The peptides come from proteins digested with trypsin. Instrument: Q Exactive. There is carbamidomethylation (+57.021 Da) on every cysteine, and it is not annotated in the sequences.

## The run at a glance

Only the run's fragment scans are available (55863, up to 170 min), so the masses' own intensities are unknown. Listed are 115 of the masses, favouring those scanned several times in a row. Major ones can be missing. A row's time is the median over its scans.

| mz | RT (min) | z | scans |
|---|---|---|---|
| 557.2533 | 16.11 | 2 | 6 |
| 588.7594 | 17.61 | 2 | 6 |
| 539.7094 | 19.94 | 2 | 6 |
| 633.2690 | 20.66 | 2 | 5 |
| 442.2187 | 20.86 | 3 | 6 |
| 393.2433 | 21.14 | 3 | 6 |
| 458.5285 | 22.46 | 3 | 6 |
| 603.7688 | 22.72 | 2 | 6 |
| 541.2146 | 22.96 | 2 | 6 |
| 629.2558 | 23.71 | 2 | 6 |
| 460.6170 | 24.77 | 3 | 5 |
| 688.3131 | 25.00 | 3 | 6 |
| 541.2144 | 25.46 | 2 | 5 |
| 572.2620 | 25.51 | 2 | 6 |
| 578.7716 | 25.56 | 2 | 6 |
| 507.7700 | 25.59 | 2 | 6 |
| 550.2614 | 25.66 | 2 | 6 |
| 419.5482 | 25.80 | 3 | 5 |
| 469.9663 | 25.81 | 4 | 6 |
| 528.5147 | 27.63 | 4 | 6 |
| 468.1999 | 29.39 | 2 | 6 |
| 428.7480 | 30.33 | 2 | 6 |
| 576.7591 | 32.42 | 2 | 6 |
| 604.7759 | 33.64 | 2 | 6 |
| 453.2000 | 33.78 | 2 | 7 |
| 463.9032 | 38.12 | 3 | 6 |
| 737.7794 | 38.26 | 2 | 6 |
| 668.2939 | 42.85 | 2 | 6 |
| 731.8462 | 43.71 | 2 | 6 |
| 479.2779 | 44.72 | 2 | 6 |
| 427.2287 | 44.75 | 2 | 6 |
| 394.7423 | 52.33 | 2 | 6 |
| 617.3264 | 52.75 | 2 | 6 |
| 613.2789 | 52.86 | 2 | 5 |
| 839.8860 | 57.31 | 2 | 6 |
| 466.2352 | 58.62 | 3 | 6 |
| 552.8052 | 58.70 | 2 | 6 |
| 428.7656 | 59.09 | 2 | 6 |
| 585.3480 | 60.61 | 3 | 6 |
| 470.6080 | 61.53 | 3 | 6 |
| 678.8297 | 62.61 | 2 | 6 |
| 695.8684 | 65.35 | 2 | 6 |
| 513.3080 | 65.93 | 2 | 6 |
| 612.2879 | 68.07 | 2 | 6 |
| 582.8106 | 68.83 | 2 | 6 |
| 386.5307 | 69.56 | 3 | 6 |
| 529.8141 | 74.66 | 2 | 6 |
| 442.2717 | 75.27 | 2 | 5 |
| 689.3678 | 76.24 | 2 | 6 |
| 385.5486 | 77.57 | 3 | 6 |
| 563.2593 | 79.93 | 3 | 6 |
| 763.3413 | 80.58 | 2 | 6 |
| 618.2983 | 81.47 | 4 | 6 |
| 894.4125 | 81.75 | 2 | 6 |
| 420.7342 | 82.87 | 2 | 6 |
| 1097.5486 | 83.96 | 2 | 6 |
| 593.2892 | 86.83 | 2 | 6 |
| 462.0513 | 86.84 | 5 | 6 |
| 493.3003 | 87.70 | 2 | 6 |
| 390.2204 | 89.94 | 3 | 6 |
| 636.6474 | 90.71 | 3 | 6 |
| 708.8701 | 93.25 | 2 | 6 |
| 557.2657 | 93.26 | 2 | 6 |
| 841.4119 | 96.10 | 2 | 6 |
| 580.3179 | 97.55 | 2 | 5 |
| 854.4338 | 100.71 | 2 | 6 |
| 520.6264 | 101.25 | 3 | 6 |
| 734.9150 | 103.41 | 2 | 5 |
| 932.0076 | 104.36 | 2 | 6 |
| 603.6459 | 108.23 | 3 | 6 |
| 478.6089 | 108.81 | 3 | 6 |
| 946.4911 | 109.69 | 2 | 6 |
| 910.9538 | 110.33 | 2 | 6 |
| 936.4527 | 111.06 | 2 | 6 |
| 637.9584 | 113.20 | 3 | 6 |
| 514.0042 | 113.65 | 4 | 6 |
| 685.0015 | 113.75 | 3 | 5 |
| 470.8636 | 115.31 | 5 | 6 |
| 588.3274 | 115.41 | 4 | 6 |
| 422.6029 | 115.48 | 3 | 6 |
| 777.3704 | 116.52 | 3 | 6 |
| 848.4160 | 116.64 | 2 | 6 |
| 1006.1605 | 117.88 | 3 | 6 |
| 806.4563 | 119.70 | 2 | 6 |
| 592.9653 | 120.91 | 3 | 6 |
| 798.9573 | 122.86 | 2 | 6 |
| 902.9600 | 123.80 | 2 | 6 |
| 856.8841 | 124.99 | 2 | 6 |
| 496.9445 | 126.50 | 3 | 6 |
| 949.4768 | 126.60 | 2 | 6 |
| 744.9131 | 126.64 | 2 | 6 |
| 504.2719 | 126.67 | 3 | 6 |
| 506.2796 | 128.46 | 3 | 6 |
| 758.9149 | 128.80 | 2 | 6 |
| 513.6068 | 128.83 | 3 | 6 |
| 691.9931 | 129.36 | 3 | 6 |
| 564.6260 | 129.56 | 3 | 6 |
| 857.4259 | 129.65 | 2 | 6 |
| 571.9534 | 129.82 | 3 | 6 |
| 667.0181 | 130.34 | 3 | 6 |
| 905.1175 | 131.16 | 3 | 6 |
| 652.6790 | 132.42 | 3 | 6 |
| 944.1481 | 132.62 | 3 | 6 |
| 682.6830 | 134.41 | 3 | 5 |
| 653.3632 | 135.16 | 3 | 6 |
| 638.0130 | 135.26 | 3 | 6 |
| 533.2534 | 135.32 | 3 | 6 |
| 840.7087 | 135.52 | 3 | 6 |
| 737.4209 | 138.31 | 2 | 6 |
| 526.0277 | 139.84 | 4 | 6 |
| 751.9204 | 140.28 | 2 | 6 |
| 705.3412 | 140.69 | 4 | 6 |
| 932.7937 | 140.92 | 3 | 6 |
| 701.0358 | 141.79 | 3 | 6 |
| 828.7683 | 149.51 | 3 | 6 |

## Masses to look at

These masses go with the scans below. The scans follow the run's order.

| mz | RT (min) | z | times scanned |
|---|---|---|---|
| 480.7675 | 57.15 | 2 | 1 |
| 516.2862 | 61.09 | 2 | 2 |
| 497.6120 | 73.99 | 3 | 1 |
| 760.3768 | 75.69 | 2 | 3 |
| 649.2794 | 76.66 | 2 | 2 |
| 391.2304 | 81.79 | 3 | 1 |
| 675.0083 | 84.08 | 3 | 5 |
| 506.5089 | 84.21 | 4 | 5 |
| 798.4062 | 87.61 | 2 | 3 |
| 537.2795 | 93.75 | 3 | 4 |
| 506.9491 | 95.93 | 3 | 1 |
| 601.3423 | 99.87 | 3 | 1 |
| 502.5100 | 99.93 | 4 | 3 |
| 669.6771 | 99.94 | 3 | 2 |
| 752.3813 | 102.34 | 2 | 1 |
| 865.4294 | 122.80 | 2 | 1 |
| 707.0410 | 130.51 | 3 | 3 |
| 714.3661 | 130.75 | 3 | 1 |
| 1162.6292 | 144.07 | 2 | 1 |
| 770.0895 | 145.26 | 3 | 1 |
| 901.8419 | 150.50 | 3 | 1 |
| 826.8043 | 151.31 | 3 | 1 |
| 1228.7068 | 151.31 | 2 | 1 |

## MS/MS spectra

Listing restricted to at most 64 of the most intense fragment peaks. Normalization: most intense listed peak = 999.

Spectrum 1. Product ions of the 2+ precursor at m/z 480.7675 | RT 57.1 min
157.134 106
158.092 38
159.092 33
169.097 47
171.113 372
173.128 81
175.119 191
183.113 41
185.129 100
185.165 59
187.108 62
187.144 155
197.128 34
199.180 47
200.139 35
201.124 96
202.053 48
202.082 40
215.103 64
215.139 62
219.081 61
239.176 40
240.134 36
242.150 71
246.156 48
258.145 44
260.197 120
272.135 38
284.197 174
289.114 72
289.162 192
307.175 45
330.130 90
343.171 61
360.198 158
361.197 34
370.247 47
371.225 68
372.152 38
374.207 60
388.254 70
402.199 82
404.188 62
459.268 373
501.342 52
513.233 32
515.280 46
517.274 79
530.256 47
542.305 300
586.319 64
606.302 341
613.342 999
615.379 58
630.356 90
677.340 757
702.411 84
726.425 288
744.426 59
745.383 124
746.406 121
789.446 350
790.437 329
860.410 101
Top hit: GLISMVNAR (prob. 0.95)
Annotated peaks: y1 (175.12); y2 (246.16); y3 (360.20); y4 (459.27); y6 (677.34); b2 (171.11); b3 (284.20); b4 (371.23); y1-NH3 (158.09); y3-NH3 (343.17)

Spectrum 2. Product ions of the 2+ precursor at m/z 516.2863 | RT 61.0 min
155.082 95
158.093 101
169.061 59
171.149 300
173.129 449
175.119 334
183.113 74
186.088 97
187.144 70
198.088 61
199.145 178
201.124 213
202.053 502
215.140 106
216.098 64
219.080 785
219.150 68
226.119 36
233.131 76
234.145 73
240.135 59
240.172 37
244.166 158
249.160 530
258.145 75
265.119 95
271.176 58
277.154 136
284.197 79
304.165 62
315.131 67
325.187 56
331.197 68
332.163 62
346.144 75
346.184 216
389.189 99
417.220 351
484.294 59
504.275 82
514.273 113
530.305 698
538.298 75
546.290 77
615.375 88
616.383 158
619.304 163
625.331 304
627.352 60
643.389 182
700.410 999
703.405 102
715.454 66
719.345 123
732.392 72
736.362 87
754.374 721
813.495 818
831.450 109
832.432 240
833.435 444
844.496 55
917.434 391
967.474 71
Top hit: AM(+15.99)IGIIAGGGR (prob. 0.99)
Annotated peaks: y1 (175.12); y4 (346.18); y5 (417.22); y6 (530.31); y7 (643.39); y8 (700.41); y9 (813.50); b2 (219.08); b3 (332.16); b4 (389.19); y1-NH3 (158.09); b2-CH4SO (155.08); b4-CH4SO (325.19); a3 (304.17); internal AGG (186.09); internal IGI (284.20)

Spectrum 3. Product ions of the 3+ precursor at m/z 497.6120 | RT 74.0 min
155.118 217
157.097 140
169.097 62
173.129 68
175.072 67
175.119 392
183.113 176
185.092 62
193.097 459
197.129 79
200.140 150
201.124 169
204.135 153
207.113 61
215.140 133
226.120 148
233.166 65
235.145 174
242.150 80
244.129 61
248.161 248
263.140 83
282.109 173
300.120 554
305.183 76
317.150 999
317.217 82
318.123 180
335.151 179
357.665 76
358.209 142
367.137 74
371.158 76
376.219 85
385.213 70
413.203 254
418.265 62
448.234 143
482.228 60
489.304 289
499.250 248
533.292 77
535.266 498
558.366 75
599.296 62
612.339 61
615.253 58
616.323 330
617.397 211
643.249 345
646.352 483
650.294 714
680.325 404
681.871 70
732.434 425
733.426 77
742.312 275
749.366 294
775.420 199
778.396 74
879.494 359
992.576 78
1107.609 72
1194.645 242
Top hit: KAPSDLFDKLQTK (prob. 0.99)
Annotated peaks: y2 (248.16); y3 (376.22); y4 (489.30); y5 (617.40); y6 (732.43); y7 (879.49); y8 (992.58); y9 (1107.61); y10 (1194.65); y11^2 (646.35); y12^2 (681.87); b2 (200.14); b5 (499.25); b6 (612.34); y3-H2O (358.21); b2-NH3 (183.11); b5-NH3 (482.23); internal PSD-H2O (282.11); internal PSD (300.12); internal APSD (371.16); internal PSDL (413.20)

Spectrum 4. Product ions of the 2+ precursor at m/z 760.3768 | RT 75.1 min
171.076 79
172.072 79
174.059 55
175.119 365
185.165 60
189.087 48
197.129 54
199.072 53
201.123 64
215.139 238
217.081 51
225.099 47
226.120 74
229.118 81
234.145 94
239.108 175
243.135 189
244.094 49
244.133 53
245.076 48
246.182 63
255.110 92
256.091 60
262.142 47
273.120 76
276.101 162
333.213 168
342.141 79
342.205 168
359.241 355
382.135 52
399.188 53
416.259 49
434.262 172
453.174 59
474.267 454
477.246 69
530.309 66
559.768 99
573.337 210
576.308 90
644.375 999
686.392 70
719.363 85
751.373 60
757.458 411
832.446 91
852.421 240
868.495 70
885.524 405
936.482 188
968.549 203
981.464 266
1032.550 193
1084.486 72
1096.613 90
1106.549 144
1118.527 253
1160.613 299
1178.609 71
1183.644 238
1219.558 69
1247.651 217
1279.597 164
Top hit: NGTSGAM(+15.99)QIAVDAIR (prob. 0.99)
Annotated peaks: y1 (175.12); y3 (359.24); y4 (474.27); y5 (573.34); y6 (644.38); y7 (757.46); y8 (885.52); y9 (1032.55); y11 (1160.61); y12 (1247.65); b2 (172.07); b3 (273.12); y8-NH3 (868.50); y8-H2O^2 (434.26); y9-CH4SO (968.55); y11-CH4SO (1096.61); y12-CH4SO (1183.64); b3-H2O (255.11); b3-NH3 (256.09); b4-H2O (342.14); parent-H2O^2 (751.37); internal TS-H2O (171.08); internal TS (189.09); internal M(+15.99)Q (276.10)

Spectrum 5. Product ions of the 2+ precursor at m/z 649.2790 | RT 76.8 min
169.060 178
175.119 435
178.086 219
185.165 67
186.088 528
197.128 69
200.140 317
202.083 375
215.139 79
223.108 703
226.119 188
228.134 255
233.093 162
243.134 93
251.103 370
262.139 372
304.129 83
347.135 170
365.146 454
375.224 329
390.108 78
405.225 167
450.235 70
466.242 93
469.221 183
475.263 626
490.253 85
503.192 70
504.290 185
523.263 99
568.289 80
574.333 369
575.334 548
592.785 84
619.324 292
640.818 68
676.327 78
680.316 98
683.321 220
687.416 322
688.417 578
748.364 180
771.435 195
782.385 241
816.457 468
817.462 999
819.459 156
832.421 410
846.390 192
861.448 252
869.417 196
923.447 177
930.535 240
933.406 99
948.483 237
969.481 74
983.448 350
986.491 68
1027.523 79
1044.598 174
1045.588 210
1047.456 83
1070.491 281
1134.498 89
Top hit: YSNSYDVFM(+15.99)R (prob. 0.99)
Annotated peaks: y1 (175.12); y3 (469.22); y4 (568.29); y5 (683.32); y6 (846.39); y7 (933.41); y8 (1047.46); y9 (1134.50); b2 (251.10); b3 (365.15); y3-CH4SO (405.23); y4-CH4SO (504.29); y5-CH4SO (619.32); y6-CH4SO (782.39); y7-CH4SO (869.42); y9-CH4SO (1070.49); b2-H2O (233.09); b3-H2O (347.14); a2 (223.11)

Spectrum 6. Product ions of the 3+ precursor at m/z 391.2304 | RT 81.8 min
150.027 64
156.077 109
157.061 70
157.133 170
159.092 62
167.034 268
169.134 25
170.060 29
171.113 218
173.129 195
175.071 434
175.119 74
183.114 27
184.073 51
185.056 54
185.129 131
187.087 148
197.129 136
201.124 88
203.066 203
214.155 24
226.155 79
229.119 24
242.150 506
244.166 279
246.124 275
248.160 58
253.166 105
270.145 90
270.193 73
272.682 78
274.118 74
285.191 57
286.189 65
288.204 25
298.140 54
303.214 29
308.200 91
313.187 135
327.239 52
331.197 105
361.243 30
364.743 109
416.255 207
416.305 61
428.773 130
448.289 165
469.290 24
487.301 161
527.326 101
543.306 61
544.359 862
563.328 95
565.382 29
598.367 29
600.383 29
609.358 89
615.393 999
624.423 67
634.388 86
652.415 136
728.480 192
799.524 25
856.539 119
Top hit: DSLGALAGAIRK (prob. 0.99)
Annotated peaks: y2 (303.21); y5 (544.36); y5^2 (272.68); y6 (615.39); y6^2 (308.20); y7 (728.48); y7^2 (364.74); y8 (799.52); y9 (856.54); y9^2 (428.77); b2 (203.07); y2-NH3 (286.19); y5-NH3 (527.33); y6-NH3 (598.37); b2-H2O (185.06); b3-H2O (298.14); a2 (175.07); internal AL-CO (157.13); internal LG (171.11); internal SL-CO (173.13); internal SL-H2O (183.11); internal AL (185.13); internal SL (201.12); internal LGA (242.15); internal IR (270.19); internal GALA (313.19)

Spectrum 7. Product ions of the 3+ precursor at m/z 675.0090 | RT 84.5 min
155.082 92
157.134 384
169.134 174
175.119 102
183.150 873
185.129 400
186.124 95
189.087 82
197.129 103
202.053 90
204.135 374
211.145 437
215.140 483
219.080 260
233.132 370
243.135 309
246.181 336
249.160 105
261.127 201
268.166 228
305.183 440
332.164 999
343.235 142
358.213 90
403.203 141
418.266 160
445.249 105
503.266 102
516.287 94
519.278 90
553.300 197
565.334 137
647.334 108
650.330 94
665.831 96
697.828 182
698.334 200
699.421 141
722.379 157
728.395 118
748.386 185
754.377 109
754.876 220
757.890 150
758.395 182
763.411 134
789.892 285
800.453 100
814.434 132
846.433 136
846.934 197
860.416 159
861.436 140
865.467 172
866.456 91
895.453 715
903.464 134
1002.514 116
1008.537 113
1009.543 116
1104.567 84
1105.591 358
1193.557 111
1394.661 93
Top hit: LAM(+15.99)IAISGM(+15.99)THHYFLTGK (prob. 0.99)
Annotated peaks: y2 (204.14); y3 (305.18); y4 (418.27); y5 (565.33); y6 (728.40); y7 (865.47); y8 (1002.51); y12 (1394.66); y12^2 (697.83); y13^2 (754.38); y14^2 (789.89); y15^2 (846.43); b2 (185.13); b3 (332.16); b4 (445.25); b5 (516.29); y2-H2O (186.12); y12-CH4SO^2 (665.83); y13-CH4SO^2 (722.38); y14-CH4SO^2 (757.89); y15-CH4SO^2 (814.43); b3-CH4SO (268.17); a2 (157.13); internal AM(+15.99)IA (403.20); y12^2 13C (698.33); y14-CH4SO^2 13C (758.40); y15^2 13C (846.93)

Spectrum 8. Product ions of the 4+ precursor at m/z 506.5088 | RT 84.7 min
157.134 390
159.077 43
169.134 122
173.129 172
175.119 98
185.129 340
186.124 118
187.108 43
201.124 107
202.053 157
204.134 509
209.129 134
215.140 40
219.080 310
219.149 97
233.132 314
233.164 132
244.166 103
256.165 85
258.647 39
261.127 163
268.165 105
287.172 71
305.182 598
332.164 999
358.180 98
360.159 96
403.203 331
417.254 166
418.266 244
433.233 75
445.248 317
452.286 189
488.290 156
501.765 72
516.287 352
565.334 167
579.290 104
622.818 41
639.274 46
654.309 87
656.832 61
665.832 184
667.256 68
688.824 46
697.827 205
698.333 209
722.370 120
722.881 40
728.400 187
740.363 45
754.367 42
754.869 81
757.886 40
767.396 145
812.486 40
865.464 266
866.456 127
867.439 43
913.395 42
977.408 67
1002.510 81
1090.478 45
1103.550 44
The same neutral mass as scan 7, in a different charge state and at about the same time. Recurring here: scan 7's y3, y4, y5, y6, y7, y8, y12^2 and y13^2.
Top hit: LAM(+15.99)IAISGM(+15.99)THHYFLTGK (prob. 0.99)
Annotated peaks: y2 (204.13); y3 (305.18); y4 (418.27); y5 (565.33); y6 (728.40); y7 (865.46); y7^2 (433.23); y8 (1002.51); y8^2 (501.77); y9 (1103.55); y11^2 (654.31); y12^2 (697.83); y13^2 (754.37); b2 (185.13); b3 (332.16); b4 (445.25); b5 (516.29); y2-H2O (186.12); y2-NH3 (187.11); y3-H2O (287.17); y4-NH3^2 (201.12); y12-CH4SO^2 (665.83); y12-H2O^2 (688.82); y13-CH4SO^2 (722.37); b3-CH4SO (268.17); b5-CH4SO (452.29); a2 (157.13); a4 (417.25); a5 (488.29); internal TG (159.08); internal LT (215.14); internal AM(+15.99) (219.08); internal M(+15.99)I-CO (233.13); internal M(+15.99)I (261.13); internal AM(+15.99)IA (403.20); y12^2 13C (698.33)

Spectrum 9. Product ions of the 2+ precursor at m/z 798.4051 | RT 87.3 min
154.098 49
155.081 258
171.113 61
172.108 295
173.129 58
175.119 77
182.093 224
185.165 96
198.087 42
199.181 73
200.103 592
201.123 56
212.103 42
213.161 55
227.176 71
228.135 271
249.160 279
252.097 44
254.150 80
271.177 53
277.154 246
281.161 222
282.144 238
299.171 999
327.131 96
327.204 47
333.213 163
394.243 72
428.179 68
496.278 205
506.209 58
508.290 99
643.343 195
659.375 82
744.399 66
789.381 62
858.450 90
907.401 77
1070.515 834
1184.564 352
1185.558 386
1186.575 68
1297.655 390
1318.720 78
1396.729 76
Top hit: QAVINPDNTFYSVK (prob. 0.99)
Annotated peaks: y3 (333.21); y4 (496.28); y5 (643.34); y6 (744.40); y7 (858.45); y9 (1070.52); y10 (1184.56); y11 (1297.66); y12 (1396.73); b2 (200.10); b3 (299.17); b2-H2O (182.09); b3-H2O (281.16); b3-NH3 (282.14); b4-H2O (394.24); b5-H2O (508.29); a2 (172.11); a3 (271.18); internal AV (171.11); internal VI-CO (185.17); internal NP (212.10); internal VI (213.16); internal IN (228.14); internal NPD (327.13); internal VIN (327.20); internal PDNT (428.18); y10 13C (1185.56)

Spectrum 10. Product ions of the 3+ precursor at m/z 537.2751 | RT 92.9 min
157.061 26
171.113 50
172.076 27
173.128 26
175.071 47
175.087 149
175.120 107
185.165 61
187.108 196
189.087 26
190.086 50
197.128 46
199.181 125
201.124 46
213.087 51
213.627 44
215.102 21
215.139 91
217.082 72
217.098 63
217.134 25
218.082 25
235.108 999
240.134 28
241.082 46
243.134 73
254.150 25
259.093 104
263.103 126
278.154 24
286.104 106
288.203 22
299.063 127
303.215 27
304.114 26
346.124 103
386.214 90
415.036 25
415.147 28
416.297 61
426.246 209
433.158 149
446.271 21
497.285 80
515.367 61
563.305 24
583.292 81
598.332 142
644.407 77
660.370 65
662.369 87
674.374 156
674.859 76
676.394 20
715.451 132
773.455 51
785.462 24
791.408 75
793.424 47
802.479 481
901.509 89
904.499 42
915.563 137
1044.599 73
Top hit: DFSSEEISAEVLRK (prob. 0.99)
Annotated peaks: y2 (303.22); y3 (416.30); y4 (515.37); y5 (644.41); y6 (715.45); y7 (802.48); y8 (915.56); y9 (1044.60); b2 (263.10); y7-NH3 (785.46); a2 (235.11); internal SSE-H2O (286.10); internal SSE (304.11); internal SEE (346.12); internal SSEE (433.16)

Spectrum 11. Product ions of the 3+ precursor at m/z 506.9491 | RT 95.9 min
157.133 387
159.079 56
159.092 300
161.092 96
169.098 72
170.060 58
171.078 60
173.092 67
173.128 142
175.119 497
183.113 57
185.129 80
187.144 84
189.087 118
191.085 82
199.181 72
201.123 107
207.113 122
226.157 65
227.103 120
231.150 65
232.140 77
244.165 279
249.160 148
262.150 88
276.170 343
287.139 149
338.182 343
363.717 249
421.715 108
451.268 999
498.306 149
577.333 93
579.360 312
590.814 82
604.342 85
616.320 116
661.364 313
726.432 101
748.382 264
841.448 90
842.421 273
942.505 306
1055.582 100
Top hit: TSFKITDFKIYR (prob. 0.99)
Annotated peaks: y1 (175.12); y2 (338.18); y3 (451.27); y4 (579.36); y5 (726.43); y5^2 (363.72); y6 (841.45); y7 (942.51); y8 (1055.58); b2 (189.09); b5 (577.33); b2-H2O (171.08); b6-NH3 (661.36); a2 (161.09); internal FK (276.17)

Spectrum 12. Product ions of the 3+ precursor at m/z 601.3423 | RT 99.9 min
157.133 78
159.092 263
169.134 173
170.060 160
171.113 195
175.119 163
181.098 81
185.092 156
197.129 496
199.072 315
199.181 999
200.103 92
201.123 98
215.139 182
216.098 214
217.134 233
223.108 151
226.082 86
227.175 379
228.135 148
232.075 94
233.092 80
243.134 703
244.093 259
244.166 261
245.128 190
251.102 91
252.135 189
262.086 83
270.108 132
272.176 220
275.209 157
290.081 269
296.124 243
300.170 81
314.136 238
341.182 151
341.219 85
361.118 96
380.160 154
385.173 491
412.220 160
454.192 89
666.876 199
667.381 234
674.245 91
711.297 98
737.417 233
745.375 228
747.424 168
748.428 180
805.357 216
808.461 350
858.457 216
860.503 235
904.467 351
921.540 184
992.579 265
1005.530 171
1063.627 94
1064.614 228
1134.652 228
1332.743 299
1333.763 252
Top hit: IINEPTAAAIAYGLEKK (prob. 0.99)
Annotated peaks: y2 (275.21); y6 (737.42); y7 (808.46); y8 (921.54); y9 (992.58); y10 (1063.63); y11 (1134.65); y13 (1332.74); y13^2 (666.88); b2 (227.18); b3 (341.22); a2 (199.18); internal PTAA (341.18); internal PTAAA (412.22); y13^2 13C (667.38)

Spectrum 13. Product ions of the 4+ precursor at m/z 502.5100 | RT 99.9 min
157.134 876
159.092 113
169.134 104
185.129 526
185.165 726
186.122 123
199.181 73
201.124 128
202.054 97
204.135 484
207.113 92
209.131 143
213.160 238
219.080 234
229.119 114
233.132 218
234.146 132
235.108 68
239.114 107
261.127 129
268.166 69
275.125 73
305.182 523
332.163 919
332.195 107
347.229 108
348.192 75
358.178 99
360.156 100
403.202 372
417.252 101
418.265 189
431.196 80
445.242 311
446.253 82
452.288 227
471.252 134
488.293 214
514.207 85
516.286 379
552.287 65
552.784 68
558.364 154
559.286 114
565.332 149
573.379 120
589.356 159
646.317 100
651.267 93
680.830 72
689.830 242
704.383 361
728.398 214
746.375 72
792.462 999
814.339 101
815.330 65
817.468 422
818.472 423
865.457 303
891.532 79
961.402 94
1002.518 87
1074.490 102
Relative to scan 7, this peptide measures about 15.99 Da lighter. The peaks in common include scan 7's b5, y2, y3, y4, y5, y6, y7 and y8. Shifted by that mass, divided by the ion's charge: scan 7's y12^2 to 689.83, y13^2 to 746.38.
Top hit: LAM(+15.99)IAISGMTHHYFLTGK (prob. 0.99)
Annotated peaks: y2 (204.14); y3 (305.18); y4 (418.27); y5 (565.33); y6 (728.40); y7 (865.46); y8 (1002.52); y9^2 (552.29); y11^2 (646.32); y12^2 (689.83); y13^2 (746.38); y15^3 (559.29); b2 (185.13); b3 (332.16); b4 (445.24); b5 (516.29); y2-H2O (186.12); y4-NH3^2 (201.12); y12-H2O^2 (680.83); b3-CH4SO (268.17); b5-CH4SO (452.29); a2 (157.13); a4 (417.25); a5 (488.29); internal AM(+15.99) (219.08); internal M(+15.99)I-CO (233.13); internal TH (239.11); internal M(+15.99)I (261.13); internal HH (275.13); internal AM(+15.99)IA (403.20); y9^2 13C (552.78)

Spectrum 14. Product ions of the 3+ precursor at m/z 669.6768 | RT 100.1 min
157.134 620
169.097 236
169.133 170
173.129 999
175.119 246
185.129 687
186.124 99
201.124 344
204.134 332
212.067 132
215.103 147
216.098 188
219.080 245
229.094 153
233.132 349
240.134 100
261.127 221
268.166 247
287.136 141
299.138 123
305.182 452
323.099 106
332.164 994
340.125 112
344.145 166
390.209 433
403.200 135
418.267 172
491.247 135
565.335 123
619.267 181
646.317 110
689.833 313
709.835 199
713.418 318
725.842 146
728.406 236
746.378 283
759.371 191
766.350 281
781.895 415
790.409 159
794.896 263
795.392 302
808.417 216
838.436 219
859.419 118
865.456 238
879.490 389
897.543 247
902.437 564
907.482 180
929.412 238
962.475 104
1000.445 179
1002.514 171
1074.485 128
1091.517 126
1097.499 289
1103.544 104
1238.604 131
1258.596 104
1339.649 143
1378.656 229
Same neutral mass as scan 13, in a different charge state and at about the same time. Recurring here: that scan's y3, y4, y5, y7, y8, y11^2, y12^2 and y13^2.
Top hit: LAM(+15.99)IAISGMTHHYFLTGK (prob. 0.99)
Annotated peaks: y2 (204.13); y3 (305.18); y4 (418.27); y5 (565.34); y7 (865.46); y8 (1002.51); y11^2 (646.32); y12 (1378.66); y12^2 (689.83); y13^2 (746.38); y14^2 (781.90); y15^2 (838.44); b2 (185.13); b3 (332.16); y2-H2O (186.12); y4-NH3^2 (201.12); b3-CH4SO (268.17); a2 (157.13); internal AM(+15.99) (219.08); internal M(+15.99)I-CO (233.13); internal M(+15.99)I (261.13); internal AM(+15.99)IA (403.20)

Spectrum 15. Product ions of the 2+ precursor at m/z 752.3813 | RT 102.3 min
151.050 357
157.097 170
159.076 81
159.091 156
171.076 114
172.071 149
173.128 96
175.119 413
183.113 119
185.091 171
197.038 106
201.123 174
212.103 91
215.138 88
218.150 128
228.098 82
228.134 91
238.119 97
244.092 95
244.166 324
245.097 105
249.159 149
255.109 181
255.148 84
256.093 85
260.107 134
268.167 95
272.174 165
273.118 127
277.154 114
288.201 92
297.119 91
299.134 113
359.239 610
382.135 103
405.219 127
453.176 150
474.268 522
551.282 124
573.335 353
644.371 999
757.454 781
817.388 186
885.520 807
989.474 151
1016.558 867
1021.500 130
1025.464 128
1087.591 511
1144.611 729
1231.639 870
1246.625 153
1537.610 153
Against scan 4, this peptide measures about 15.99 Da lighter. The peaks in common include that scan's b3, y1, y3, y4, y5, y6, y7 and y8. Moved by the same mass: scan 4's y9 to 1016.56, y11 to 1144.61, y12 to 1231.64.
Top hit: NGTSGAMQIAVDAIR (prob. 0.99)
Annotated peaks: y1 (175.12); y2 (288.20); y3 (359.24); y4 (474.27); y5 (573.34); y6 (644.37); y7 (757.45); y8 (885.52); y9 (1016.56); y10 (1087.59); y11 (1144.61); y12 (1231.64); b2 (172.07); b3 (273.12); b3-H2O (255.11); b3-NH3 (256.09); internal GT (159.08); internal MQ (260.11)

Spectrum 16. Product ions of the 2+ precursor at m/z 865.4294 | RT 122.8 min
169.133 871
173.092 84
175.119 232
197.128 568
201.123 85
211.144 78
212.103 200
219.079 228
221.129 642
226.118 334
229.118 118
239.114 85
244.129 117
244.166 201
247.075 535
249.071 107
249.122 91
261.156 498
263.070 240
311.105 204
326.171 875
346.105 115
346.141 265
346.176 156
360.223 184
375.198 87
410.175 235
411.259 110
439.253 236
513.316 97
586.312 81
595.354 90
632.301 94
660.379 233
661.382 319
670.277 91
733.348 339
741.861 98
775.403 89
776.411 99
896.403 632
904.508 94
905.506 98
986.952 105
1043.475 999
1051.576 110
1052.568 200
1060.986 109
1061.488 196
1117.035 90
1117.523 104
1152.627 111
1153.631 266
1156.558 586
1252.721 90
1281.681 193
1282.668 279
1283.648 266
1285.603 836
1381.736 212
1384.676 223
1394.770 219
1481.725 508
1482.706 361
Top hit: TFPVEIFYTQEAER (prob. 0.90)
Annotated peaks: y1 (175.12); y3 (375.20); y5 (632.30); y6 (733.35); y7 (896.40); y8 (1043.48); y9 (1156.56); y10 (1285.60); y11 (1384.68); y12 (1481.73); b2 (249.12); b3 (346.18); a2 (221.13); internal PVE (326.17); internal PVEI (439.25)

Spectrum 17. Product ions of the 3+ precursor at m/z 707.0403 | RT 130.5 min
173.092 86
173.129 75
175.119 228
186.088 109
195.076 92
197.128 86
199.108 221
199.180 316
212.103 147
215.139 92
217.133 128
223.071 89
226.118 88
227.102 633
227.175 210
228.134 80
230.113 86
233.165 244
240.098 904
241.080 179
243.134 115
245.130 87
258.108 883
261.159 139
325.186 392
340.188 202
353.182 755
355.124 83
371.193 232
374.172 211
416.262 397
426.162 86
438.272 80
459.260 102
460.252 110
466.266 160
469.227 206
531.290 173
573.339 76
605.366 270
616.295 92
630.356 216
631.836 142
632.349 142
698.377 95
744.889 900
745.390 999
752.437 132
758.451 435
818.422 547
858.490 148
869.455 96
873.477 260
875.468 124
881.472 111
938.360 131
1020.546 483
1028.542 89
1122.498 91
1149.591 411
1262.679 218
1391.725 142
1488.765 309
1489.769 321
Top hit: EQIIFPEIEFDKVDQIR (prob. 0.99)
Annotated peaks: y1 (175.12); y3 (416.26); y4 (531.29); y5 (630.36); y6 (758.45); y7 (873.48); y8 (1020.55); y9 (1149.59); y10 (1262.68); y10^2 (631.84); y11 (1391.73); y12 (1488.77); y12^2 (744.89); y13^2 (818.42); b2 (258.11); b3 (371.19); b12 (1489.77); b12^2 (745.39); b2-H2O (240.10); b2-NH3 (241.08); b3-H2O (353.18); b4-H2O (466.27); a2 (230.11); internal PE-CO (199.11); internal II-CO (199.18); internal EI-CO (215.14); internal FP-CO (217.13); internal PE (227.10); internal II (227.18); internal IF-CO (233.17); internal EI (243.13); internal FP (245.13); internal IF (261.16); internal PEI (340.19); internal FPE (374.17); internal PEIE (469.23); internal PEIEF (616.30)

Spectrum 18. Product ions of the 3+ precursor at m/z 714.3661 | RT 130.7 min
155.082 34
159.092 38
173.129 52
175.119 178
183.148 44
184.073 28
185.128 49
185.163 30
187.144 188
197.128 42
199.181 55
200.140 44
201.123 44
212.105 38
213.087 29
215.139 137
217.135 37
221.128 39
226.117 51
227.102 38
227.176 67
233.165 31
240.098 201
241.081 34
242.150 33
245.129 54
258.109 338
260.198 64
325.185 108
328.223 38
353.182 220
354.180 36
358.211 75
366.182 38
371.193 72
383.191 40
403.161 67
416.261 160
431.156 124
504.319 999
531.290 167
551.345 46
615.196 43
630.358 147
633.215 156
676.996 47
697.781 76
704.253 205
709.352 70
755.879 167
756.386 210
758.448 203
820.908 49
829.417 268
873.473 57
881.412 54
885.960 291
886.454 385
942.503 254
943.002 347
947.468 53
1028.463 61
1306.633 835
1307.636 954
Against scan 17, this peptide measures about 21.98 Da heavier. The peaks in common include that scan's b2, b3, y1, y3, y4, y5, y6 and y7. Moved by the same mass, divided by the ion's charge: that scan's b12^2 to 756.39, y12^2 to 755.88, y13^2 to 829.42.
Top hit: EQIIFPEIEFDKVDQIR with a sodium ion in place of a proton (+21.982 Da) (unlocalised) (prob. 0.90)
Annotated peaks: y1 (175.12); y3 (416.26); y4 (531.29); y5 (630.36); y6 (758.45); y7 (873.47); y12^2 (755.88); y13^2 (829.42); y14^2 (885.96); y15^2 (942.50); b2 (258.11); b3 (371.19); b12^2 (756.39); y13-NH3^2 (820.91); b2-H2O (240.10); b2-NH3 (241.08); b3-H2O (353.18); internal IFP (358.21); y14^2 13C (886.45); y15^2 13C (943.00)

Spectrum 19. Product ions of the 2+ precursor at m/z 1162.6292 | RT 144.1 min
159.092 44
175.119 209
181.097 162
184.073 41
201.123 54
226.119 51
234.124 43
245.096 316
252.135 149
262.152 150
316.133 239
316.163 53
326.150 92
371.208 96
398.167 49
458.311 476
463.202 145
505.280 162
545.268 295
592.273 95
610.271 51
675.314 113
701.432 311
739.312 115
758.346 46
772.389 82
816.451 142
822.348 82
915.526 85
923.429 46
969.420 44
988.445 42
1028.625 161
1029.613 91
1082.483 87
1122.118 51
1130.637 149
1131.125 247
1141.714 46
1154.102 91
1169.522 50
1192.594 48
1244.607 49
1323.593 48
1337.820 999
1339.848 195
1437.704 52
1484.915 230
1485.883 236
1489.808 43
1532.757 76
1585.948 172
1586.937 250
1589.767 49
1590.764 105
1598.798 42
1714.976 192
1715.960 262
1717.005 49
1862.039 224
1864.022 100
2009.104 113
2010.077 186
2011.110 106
Top hit: M(+15.99)PAFFETFPVILVDKDGIIR (prob. 0.90)
Annotated peaks: y1 (175.12); y4 (458.31); y6 (701.43); y7 (816.45); y8 (915.53); y9 (1028.63); y12 (1337.82); y14 (1585.95); y15 (1714.98); y16 (1862.04); y17 (2009.10); b2 (245.10); b3 (316.13); b4 (463.20); b5 (610.27); b6 (739.31); b2-CH4SO (181.10); b3-CH4SO (252.14); b6-CH4SO (675.31); b7-H2O (822.35); b8-CH4SO (923.43); b8-H2O (969.42); parent-NH3^2 (1154.10); internal PAF (316.16); internal PAFFE (592.27)

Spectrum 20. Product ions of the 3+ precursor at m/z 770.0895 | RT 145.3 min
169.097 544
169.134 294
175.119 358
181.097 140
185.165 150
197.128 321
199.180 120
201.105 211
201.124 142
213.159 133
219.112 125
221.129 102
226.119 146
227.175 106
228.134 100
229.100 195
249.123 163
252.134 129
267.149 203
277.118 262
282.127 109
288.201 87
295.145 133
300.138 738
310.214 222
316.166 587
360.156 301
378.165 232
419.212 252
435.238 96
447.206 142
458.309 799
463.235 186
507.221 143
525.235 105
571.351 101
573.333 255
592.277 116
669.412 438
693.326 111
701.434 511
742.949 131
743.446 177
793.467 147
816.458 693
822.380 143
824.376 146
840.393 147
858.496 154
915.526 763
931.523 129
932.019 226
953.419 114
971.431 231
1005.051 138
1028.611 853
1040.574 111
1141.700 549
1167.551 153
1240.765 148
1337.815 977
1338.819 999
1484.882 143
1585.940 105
Against scan 19, the neutral mass is about 16.00 Da lighter. Shared peaks include that scan's y1, y4, y6, y7, y8, y9, y12 and y14. Shifted by that mass: that scan's b2 to 229.10, b3 to 300.14, b4 to 447.21.
Top hit: MPAFFETFPVILVDKDGIIR (prob. 0.90)
Annotated peaks: y1 (175.12); y2 (288.20); y4 (458.31); y5 (573.33); y6 (701.43); y7 (816.46); y8 (915.53); y9 (1028.61); y10 (1141.70); y10^2 (571.35); y11 (1240.77); y12 (1337.82); y12^2 (669.41); y13 (1484.88); y13^2 (742.95); y14 (1585.94); y14^2 (793.47); y16^2 (931.52); y17^2 (1005.05); y18^2 (1040.57); b2 (229.10); b3 (300.14); b4 (447.21); b7 (824.38); b8 (971.43); b10 (1167.55); b3-H2O (282.13); b8-H2O (953.42); a2 (201.11); a4 (419.21); internal PA (169.10); internal PV-CO (169.13); internal VI-CO (185.17); internal PV (197.13); internal IL-CO (199.18); internal VI (213.16); internal AF (219.11); internal TF-CO (221.13); internal IL (227.18); internal TF (249.12); internal FF-CO (267.15); internal FE (277.12); internal FF (295.15); internal PVI (310.21); internal PAF (316.17); internal FET-H2O (360.16); internal FET (378.17); internal PAFF (463.24); internal FFET (525.24); internal PAFFE (592.28); internal PAFFET (693.33); y13^2 13C (743.45); y16^2 13C (932.02); y12 13C (1338.82)

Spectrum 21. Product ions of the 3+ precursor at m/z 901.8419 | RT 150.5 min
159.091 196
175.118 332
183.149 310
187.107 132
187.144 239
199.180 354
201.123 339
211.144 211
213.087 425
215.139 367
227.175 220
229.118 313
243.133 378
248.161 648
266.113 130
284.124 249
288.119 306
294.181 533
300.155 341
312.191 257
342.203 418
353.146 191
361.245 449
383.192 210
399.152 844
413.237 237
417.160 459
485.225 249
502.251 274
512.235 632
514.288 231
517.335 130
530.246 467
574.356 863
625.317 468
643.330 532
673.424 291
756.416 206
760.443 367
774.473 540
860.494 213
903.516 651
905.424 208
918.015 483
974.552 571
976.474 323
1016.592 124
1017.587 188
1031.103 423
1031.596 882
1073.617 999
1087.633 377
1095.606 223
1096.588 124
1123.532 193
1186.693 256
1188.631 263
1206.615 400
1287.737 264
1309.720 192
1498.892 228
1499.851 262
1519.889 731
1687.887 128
Top hit: not identified

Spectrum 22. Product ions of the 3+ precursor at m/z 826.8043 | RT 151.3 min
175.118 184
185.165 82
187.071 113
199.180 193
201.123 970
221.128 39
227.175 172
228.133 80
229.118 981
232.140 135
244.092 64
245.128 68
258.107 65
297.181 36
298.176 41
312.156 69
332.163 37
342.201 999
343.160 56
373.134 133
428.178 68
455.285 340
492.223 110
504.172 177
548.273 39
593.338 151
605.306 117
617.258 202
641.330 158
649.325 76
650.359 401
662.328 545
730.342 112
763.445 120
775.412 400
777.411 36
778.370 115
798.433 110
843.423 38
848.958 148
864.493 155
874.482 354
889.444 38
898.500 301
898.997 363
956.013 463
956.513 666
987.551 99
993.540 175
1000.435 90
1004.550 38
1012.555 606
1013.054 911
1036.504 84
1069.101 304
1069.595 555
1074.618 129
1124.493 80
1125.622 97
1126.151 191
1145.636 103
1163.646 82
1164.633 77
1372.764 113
Top hit: none found

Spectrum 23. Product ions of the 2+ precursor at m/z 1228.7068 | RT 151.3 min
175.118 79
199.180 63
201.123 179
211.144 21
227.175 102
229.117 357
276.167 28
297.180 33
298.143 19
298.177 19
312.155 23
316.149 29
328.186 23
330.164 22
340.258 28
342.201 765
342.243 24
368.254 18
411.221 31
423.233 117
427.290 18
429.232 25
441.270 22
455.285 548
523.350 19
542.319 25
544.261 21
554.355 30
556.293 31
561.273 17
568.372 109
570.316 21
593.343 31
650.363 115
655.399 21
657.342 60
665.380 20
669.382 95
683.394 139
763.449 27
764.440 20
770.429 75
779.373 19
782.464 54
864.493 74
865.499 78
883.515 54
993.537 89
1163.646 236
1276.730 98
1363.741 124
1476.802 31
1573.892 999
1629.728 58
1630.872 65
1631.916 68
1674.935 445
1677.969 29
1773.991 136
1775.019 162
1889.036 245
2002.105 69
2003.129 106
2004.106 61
Top hit: DILLLDVTPLSLGIETLGGIFTR (prob. 0.99)
Annotated peaks: y1 (175.12); y2 (276.17); y3 (423.23); y5 (593.34); y6 (650.36); y7 (763.45); y8 (864.49); y9 (993.54); y11 (1163.65); y12 (1276.73); y13 (1363.74); y15 (1573.89); y16 (1674.94); y17 (1773.99); y18 (1889.04); y19 (2002.11); b2 (229.12); b3 (342.20); b4 (455.29); b5 (568.37); b6 (683.39); b7 (782.46); b8 (883.52); b6-H2O (665.38); b7-H2O (764.44); b8-H2O (865.50); a2 (201.12); a4 (427.29); a6 (655.40); internal IL-CO (199.18); internal PL (211.14); internal IL (227.18); internal VTP (298.18); internal DVT (316.15); internal LDV (328.19); internal ILL (340.26); internal LDVT (429.23); internal LLDV (441.27)

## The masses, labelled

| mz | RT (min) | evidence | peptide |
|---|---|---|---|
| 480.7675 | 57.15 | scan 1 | GLISMVNAR |
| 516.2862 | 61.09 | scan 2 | AM(+15.99)IGIIAGGGR |
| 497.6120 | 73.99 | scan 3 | KAPSDLFDKLQTK |
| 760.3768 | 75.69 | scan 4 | NGTSGAM(+15.99)QIAVDAIR |
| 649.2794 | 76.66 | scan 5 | YSNSYDVFM(+15.99)R |
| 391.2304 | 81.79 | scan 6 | DSLGALAGAIRK |
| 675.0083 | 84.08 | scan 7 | LAM(+15.99)IAISGM(+15.99)THHYFLTGK |
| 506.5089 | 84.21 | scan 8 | LAM(+15.99)IAISGM(+15.99)THHYFLTGK |
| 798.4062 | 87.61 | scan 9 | QAVINPDNTFYSVK |
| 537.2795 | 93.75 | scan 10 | DFSSEEISAEVLRK |
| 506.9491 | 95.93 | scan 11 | TSFKITDFKIYR |
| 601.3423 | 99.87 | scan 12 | IINEPTAAAIAYGLEKK |
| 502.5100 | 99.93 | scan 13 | LAM(+15.99)IAISGMTHHYFLTGK |
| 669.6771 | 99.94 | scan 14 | LAM(+15.99)IAISGMTHHYFLTGK |
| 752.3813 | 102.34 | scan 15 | NGTSGAMQIAVDAIR |
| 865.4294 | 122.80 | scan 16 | TFPVEIFYTQEAER |
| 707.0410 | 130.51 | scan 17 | EQIIFPEIEFDKVDQIR |
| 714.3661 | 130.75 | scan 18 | EQIIFPEIEFDKVDQIR + a sodium ion in place of a proton (+21.982 Da) (site open) |
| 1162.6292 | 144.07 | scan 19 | M(+15.99)PAFFETFPVILVDKDGIIR |
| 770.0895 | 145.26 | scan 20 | MPAFFETFPVILVDKDGIIR |
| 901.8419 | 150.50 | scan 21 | no label |
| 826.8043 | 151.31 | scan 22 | no label |
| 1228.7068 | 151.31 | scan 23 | DILLLDVTPLSLGIETLGGIFTR |